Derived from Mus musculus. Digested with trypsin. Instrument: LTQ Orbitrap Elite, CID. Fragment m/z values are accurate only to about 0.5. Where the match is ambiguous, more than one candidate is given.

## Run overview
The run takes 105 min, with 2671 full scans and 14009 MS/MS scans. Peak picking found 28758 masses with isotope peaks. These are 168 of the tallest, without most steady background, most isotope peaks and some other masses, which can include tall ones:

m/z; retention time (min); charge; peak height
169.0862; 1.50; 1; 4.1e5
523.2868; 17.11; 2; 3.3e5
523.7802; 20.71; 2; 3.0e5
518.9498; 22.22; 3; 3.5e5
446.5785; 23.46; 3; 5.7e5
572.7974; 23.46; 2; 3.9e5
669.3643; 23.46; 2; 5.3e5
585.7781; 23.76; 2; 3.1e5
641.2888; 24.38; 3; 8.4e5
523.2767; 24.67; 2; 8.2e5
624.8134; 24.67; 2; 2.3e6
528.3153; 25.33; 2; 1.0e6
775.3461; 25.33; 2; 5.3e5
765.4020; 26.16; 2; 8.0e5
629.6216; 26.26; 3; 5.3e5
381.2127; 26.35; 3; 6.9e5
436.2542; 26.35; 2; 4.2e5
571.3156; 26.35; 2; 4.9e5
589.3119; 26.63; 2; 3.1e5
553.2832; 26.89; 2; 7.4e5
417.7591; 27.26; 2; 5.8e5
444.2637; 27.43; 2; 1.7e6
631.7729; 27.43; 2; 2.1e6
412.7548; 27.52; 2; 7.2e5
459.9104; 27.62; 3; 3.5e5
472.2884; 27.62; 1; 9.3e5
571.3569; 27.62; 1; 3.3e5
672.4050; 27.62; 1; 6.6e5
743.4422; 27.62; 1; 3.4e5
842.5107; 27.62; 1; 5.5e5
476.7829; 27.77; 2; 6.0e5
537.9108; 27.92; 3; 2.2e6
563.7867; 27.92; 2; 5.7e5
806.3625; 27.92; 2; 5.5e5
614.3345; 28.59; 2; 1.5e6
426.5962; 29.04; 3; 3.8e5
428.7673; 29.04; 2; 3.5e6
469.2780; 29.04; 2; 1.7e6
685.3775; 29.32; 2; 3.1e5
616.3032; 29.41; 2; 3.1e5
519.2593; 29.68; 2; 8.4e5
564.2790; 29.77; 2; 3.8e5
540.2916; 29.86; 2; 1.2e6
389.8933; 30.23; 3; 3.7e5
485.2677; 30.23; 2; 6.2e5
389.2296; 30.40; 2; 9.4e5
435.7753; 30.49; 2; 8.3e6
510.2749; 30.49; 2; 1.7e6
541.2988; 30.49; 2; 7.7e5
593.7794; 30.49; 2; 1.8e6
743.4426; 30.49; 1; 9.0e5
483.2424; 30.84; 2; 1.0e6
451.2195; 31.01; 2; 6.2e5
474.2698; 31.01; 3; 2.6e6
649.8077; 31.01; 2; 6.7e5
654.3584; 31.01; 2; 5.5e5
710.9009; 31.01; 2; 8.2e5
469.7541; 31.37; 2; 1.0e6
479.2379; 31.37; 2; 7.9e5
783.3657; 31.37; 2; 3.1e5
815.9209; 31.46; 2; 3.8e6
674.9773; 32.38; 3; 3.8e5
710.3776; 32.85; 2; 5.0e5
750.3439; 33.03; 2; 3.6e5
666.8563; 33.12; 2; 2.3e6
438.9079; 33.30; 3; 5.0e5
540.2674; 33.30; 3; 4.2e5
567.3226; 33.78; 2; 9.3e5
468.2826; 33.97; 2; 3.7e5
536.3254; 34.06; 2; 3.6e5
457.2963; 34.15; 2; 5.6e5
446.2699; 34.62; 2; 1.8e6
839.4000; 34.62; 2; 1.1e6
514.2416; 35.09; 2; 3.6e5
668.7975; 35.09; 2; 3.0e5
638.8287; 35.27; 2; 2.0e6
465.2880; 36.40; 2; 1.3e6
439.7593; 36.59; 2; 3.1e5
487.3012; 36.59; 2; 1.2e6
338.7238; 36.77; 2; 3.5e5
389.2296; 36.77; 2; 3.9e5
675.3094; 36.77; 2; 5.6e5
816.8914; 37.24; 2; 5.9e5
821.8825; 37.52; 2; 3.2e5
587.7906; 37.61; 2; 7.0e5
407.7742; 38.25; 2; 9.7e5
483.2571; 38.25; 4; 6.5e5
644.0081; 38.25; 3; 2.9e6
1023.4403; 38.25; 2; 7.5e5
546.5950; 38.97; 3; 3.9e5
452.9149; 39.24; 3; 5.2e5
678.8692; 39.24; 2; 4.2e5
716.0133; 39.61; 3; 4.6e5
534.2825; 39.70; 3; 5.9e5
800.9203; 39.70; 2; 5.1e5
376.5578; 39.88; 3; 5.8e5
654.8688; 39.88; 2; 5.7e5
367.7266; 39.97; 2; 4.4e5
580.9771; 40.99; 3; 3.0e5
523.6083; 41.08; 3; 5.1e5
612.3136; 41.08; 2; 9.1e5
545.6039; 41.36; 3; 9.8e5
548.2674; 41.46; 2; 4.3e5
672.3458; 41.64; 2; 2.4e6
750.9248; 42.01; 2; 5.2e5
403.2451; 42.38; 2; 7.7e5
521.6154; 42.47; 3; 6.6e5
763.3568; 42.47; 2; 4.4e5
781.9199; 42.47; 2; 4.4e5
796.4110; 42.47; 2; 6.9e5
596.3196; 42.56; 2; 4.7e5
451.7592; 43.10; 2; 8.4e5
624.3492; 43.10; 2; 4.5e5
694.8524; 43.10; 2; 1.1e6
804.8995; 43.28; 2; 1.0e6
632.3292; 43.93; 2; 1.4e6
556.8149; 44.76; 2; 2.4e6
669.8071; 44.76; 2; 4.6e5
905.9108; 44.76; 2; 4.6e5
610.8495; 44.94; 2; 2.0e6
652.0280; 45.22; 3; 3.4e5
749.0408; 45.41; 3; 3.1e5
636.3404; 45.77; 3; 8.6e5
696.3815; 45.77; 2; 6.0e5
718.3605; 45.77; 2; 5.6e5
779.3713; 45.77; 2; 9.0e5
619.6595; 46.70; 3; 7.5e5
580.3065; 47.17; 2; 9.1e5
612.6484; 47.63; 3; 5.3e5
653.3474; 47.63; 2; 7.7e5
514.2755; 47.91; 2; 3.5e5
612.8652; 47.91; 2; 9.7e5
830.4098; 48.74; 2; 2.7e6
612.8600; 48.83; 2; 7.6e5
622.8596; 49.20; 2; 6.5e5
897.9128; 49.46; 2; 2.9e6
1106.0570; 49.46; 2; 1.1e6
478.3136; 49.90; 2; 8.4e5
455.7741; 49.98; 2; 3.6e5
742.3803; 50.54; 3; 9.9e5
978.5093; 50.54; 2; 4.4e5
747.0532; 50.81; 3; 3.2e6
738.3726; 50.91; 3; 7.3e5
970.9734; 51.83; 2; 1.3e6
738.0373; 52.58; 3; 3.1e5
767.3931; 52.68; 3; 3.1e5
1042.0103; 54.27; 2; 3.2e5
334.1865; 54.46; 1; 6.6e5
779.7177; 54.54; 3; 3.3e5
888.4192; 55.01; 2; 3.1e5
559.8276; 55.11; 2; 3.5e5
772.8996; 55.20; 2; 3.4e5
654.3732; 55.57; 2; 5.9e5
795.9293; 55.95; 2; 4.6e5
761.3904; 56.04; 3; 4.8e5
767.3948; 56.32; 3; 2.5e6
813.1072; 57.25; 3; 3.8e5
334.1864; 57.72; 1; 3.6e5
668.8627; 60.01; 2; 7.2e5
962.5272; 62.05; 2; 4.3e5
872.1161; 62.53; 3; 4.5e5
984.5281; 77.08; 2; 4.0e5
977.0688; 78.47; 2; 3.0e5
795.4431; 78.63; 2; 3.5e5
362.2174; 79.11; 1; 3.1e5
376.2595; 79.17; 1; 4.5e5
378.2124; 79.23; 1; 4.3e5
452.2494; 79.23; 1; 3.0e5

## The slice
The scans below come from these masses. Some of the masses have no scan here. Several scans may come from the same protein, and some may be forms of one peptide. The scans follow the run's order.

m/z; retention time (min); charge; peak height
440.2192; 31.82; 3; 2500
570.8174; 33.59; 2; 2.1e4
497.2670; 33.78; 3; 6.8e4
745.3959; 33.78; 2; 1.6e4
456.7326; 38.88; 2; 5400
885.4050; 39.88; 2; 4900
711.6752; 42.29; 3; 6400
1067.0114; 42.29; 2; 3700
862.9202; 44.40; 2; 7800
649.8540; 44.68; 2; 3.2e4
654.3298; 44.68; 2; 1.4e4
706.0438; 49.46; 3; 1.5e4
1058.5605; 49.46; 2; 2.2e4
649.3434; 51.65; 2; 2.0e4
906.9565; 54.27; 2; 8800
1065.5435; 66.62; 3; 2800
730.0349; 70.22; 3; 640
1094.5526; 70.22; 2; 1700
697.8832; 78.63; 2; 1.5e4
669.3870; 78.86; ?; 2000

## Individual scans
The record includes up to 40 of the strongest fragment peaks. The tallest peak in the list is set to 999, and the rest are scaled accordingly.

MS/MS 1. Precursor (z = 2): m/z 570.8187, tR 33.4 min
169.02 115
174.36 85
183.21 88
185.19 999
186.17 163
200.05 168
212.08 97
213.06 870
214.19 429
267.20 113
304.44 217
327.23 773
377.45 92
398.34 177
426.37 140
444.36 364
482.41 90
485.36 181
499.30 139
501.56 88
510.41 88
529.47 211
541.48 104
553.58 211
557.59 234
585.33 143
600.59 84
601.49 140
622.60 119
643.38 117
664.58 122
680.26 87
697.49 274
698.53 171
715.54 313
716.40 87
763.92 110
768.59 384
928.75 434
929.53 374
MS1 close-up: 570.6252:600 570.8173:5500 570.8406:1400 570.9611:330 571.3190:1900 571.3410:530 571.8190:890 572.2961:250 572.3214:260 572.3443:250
Possible identities: {"LVNVDAPGIDK": "98%"}
Marked peaks: 185.19 = a2+, 213.06 = b2+, 327.23 = b3+, 398.34 = a4+, 426.37 = b4+, 529.47 = y5+, 541.48 = b5+, 600.59 = y6+, 697.49 = y7-H2O+, 715.54 = y7+, 716.40 = y7+ isotope, 928.75 = y9+

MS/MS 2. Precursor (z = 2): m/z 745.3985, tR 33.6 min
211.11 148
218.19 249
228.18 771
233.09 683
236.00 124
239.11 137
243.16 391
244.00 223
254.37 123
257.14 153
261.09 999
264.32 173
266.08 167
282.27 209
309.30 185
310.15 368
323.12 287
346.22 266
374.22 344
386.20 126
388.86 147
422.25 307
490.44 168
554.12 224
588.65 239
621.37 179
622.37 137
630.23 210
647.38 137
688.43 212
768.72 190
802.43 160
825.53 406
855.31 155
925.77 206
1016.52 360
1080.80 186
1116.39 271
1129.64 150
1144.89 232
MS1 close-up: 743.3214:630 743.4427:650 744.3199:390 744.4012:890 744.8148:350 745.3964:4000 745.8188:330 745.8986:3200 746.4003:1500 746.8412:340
Possible identities: {"M[Oxidation]LIQYHLTQQAK": "99%"}
Marked peaks: 218.19 = y2+, 233.09 = a2+, 243.16 = b2-H2O+, 261.09 = b2+, 346.22 = y3+ or a3+, 374.22 = b3+, 647.38 = b5-H2O+, 688.43 = y6+, 802.43 = b6+, 825.53 = y7+, 1016.52 = b8+

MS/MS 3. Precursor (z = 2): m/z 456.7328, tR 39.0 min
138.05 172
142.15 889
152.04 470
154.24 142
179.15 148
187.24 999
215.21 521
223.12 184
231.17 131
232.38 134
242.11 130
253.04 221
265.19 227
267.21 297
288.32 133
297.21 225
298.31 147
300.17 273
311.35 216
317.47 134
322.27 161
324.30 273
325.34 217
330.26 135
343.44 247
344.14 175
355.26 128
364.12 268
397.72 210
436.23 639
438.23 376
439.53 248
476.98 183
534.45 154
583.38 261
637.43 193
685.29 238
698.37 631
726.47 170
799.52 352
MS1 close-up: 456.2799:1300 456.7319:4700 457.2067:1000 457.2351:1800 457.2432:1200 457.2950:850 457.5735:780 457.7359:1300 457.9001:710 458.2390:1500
Possible identities: {"ITDFGFGR": "99%"}
Marked peaks: 187.24 = a2+, 215.21 = b2+, 330.26 = b3+, 436.23 = y4+, 534.45 = b5+, 583.38 = y5+, 698.37 = y6+, 799.52 = y7+

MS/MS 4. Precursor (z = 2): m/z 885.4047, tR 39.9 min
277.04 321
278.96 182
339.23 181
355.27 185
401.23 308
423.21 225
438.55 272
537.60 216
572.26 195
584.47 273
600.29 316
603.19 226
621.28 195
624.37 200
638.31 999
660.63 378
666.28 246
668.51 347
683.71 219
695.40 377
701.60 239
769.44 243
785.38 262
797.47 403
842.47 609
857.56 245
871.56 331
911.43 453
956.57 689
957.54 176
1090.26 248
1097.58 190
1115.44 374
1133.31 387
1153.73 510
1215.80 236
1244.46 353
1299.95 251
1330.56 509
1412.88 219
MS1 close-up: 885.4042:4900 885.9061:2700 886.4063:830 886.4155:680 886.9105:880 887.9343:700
Possible identities: {"DNQIETLNGFSQEM[Oxidation]K": "99%"}
Marked peaks: 423.21 = y3+, 572.26 = a5+, 600.29 = b5+, 621.28 = y5-NH3+, 638.31 = y5+, 785.38 = y6+, 842.47 = y7+, 911.43 = b8-NH3+, 956.57 = y8+, 957.54 = y8+ isotope, 1412.88 = y12+

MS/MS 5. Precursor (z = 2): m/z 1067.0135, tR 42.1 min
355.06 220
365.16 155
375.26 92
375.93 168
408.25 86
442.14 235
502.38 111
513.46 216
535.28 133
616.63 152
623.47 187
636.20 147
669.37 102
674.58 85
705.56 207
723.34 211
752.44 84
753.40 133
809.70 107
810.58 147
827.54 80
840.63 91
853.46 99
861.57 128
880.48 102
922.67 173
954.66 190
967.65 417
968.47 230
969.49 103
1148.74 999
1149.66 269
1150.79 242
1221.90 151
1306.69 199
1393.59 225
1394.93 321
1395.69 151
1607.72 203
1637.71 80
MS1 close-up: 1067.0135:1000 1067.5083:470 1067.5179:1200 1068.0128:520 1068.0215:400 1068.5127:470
Possible identities: {"ANTPAADVSSAPLEEM[Oxidation]ASSLR": "90%"}
Marked peaks: 375.26 = y3+, 623.47 = b7-H2O+, 723.34 = b8-NH3+, 827.54 = b9+, 967.65 = b11-H2O+, 1148.74 = y10+, 1149.66 = y10+ isotope, 1306.69 = y12+, 1393.59 = y13+, 1607.72 = y15+

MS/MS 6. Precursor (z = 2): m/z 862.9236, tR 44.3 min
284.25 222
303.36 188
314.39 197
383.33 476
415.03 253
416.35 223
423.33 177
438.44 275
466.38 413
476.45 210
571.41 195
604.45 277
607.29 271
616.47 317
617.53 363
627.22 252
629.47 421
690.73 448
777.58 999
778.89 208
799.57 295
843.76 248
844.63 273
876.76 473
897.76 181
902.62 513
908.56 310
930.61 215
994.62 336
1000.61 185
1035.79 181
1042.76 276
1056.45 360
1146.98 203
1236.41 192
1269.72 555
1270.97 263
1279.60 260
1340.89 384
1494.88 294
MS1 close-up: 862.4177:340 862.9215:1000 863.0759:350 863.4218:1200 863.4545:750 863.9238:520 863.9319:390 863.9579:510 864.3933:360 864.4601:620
Possible identities: {"ALSLAETYVSEEEQR": "90%"}
Marked peaks: 303.36 = y2+, 438.44 = b5-H2O+, 690.73 = y5+, 777.58 = y6+, 876.76 = y7+, 930.61 = b9-H2O+, 1035.79 = b10+, 1146.98 = b11-H2O+, 1269.72 = y10+, 1340.89 = y11+

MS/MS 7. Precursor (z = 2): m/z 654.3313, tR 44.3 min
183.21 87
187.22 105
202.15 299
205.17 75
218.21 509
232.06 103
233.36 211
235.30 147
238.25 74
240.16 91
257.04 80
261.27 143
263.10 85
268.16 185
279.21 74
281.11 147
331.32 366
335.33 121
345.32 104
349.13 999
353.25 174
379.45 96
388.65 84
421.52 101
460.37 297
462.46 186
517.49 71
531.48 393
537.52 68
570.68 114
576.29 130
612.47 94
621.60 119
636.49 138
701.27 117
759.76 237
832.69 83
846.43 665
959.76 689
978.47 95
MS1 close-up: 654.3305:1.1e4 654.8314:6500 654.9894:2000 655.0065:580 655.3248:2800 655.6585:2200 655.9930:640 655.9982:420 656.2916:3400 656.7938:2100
Possible identities: {"SNM[Oxidation]ISDLAELAK": "99%"}
Marked peaks: 202.15 = b2+, 218.21 = y2+, 331.32 = y3+, 349.13 = b3+, 460.37 = y4+, 462.46 = b4+, 531.48 = y5+, 846.43 = y8+, 959.76 = y9+

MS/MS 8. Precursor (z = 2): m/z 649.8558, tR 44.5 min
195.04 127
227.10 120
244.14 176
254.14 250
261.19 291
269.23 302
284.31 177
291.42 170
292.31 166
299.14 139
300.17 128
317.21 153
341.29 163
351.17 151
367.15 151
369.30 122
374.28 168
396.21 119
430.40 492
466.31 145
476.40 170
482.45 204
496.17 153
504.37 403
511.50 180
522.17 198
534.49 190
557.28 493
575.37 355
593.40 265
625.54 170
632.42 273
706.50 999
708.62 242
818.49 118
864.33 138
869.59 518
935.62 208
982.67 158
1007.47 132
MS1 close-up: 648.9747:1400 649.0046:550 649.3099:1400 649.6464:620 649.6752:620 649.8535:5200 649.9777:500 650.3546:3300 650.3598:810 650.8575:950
Possible identities: {"ASTGLYPSVYLK": "90%"}
Marked peaks: 299.14 = b4-H2O+, 317.21 = b4+, 430.40 = b5+, 504.37 = y4-H2O+, 575.37 = b6-H2O+, 593.40 = b6+, 706.50 = y6+, 869.59 = y7+, 982.67 = y8+

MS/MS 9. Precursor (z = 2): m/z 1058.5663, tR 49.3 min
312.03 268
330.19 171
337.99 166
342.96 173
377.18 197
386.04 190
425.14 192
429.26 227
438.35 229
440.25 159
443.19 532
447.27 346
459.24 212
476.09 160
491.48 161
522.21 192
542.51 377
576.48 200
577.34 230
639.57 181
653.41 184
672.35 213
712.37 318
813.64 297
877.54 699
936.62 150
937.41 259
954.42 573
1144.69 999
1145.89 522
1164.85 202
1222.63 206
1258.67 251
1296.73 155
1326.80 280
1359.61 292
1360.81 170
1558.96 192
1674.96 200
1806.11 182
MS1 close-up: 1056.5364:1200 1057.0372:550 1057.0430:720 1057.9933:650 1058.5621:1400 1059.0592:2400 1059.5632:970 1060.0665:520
Possible identities: {"SIELVQSTNPGLSITEATQK": "99%"}
Marked peaks: 312.03 = b3-H2O+, 330.19 = b3+, 425.14 = b4-H2O+, 429.26 = y4-H2O+, 443.19 = b4+, 447.27 = y4+, 542.51 = b5+, 576.48 = y5+, 653.41 = b6-NH3+, 877.54 = y8+, 954.42 = b9-H2O+, 1144.69 = y11+, 1145.89 = y11+ isotope, 1222.63 = b12-NH3+, 1258.67 = y12+, 1326.80 = b13+, 1359.61 = y13+, 1360.81 = y13+ isotope

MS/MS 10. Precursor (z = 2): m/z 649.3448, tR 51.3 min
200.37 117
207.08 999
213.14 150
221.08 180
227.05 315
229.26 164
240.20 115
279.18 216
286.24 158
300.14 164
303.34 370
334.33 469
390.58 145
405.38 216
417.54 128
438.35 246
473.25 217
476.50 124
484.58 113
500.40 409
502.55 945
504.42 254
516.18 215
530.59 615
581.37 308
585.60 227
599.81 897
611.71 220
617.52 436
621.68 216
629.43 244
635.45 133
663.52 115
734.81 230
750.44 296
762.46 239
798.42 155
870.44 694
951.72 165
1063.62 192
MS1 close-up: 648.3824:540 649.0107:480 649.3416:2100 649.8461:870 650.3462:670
Possible identities: {"SFLSISYPVER": "90%"}
Marked peaks: 207.08 = a2+, 286.24 = y2-H2O+, 500.40 = y4+, 635.45 = b6+, 663.52 = y5+, 750.44 = y6+, 798.42 = b7+, 1063.62 = y9+

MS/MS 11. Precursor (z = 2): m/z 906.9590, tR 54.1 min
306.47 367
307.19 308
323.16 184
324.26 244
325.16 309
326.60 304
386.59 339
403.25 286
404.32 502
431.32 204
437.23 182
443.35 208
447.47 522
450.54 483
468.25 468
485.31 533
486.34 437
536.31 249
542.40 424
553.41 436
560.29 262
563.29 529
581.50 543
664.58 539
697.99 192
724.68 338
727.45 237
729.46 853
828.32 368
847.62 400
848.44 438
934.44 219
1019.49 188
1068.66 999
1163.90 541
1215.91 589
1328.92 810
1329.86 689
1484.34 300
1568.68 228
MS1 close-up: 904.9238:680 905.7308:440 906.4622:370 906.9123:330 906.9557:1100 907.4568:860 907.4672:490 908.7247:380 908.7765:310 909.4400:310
Possible identities: {"NITGVLM[Oxidation]TDSDFVSAVK": "90%"}
Marked peaks: 386.59 = b4+, 404.32 = y4+, 485.31 = b5+, 581.50 = b6-NH3+, 727.45 = b7-H2O+, 1068.66 = y10+, 1163.90 = b11+, 1215.91 = y11+, 1328.92 = y12+, 1329.86 = y12+ isotope

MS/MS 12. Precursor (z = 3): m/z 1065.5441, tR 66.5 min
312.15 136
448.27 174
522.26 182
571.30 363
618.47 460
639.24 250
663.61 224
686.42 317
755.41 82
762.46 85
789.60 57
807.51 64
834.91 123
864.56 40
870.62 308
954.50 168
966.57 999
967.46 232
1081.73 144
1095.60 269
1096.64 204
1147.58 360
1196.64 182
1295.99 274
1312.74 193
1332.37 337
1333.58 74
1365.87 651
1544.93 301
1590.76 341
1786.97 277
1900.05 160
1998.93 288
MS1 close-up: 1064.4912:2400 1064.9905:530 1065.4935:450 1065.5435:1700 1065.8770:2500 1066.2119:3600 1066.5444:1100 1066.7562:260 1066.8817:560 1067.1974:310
Possible identities: {"HIYDYNLNLNASDGPVLVTEPALNPLADR": "90%"}
Marked peaks: 571.30 = y5+, 966.57 = y9+, 967.46 = y9+ isotope, 1081.73 = y21++, 1095.60 = y10+, 1096.64 = y10+ isotope, 1196.64 = y11+, 1312.74 = b24++, 1590.76 = b14+, 1786.97 = b16+, 1900.05 = b17+, 1998.93 = b18+

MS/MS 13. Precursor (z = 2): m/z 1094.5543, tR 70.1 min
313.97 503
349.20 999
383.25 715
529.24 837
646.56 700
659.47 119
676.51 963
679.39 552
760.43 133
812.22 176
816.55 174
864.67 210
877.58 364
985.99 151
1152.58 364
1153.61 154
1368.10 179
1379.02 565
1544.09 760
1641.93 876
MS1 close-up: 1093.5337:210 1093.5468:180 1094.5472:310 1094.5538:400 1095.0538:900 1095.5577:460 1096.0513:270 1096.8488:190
Possible identities: {"NSFFSNIILSGGSTSFPGLDK": "90%"}
Marked peaks: 349.20 = b3+, 529.24 = y5+, 659.47 = y6-NH3+, 676.51 = y6+, 679.39 = b6-H2O+, 864.67 = y8+, 1152.58 = y12+, 1153.61 = y12+ isotope, 1379.02 = y14+, 1641.93 = b16-H2O+

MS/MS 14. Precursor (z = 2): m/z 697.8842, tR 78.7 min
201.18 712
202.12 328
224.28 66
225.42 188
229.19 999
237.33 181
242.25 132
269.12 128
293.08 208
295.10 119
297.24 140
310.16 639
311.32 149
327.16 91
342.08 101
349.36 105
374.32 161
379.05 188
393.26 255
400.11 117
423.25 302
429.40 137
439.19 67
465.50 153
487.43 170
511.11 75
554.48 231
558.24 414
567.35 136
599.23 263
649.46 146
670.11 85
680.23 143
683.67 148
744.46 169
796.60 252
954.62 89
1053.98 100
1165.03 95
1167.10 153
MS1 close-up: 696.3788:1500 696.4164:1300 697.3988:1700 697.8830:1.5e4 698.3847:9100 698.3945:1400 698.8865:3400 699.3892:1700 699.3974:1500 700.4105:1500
Possible identities: {"DLIVSALM[Oxidation]LIQY": "98%"}
Marked peaks: 201.18 = a2+, 229.19 = b2+, 293.08 = y2-NH3+, 310.16 = y2+, 342.08 = b3+, 423.25 = y3+, 599.23 = b6+, 796.60 = y6+, 954.62 = y8+ or b9-H2O+

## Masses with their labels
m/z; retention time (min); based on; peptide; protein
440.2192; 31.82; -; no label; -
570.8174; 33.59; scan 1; LVNVDAPGIDK; Actrt3
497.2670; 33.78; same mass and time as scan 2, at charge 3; M[Oxidation]LIQYHLTQQAK; Akap4
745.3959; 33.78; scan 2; M[Oxidation]LIQYHLTQQAK; Akap4
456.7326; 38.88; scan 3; ITDFGFGR; Tssk6
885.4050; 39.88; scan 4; DNQIETLNGFSQEM[Oxidation]K; Lrrc23
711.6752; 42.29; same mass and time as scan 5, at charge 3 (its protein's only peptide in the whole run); ANTPAADVSSAPLEEM[Oxidation]ASSLR; Prss39 (rests on one peptide)
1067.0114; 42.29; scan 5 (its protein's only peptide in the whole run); ANTPAADVSSAPLEEM[Oxidation]ASSLR; Prss39 (rests on one peptide)
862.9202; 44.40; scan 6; ALSLAETYVSEEEQR; Zmynd12
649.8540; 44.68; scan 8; ASTGLYPSVYLK; Spam1
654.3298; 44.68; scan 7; SNM[Oxidation]ISDLAELAK; Lrrc23
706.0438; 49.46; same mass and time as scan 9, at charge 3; SIELVQSTNPGLSITEATQK; Spam1
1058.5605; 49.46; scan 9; SIELVQSTNPGLSITEATQK; Spam1
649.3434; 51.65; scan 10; SFLSISYPVER; Actrt3
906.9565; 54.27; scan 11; NITGVLM[Oxidation]TDSDFVSAVK; Akap4
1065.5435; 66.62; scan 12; HIYDYNLNLNASDGPVLVTEPALNPLADR; Actrt3
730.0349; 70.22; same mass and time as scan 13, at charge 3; NSFFSNIILSGGSTSFPGLDK; Actrt3
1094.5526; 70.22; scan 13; NSFFSNIILSGGSTSFPGLDK; Actrt3
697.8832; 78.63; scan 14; DLIVSALM[Oxidation]LIQY; Akap4
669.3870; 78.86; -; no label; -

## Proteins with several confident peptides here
- Scans 1, 10, 12 and 13: 4 peptides of Actin-related protein T3 (Actrt3, Q8BXF8). These scans cover residues 60-70, 85-113, 260-270 and 285-305 of its 369 residues.
- Scans 2, 11 and 14: 3 peptides of A-kinase anchor protein 4 (Akap4, Q60662). These scans cover residues 391-407 and 545-563 of its 849 residues.
- Scans 4 and 7: 2 peptides of Leucine-rich repeat-containing protein 23 (Lrrc23, O35125). These scans cover residues 228-242 and 251-262 of its 340 residues.
- Scans 8 and 9: 2 peptides of Hyaluronidase PH-20 (Spam1, P48794). These scans cover residues 167-186 and 254-265 of its 512 residues.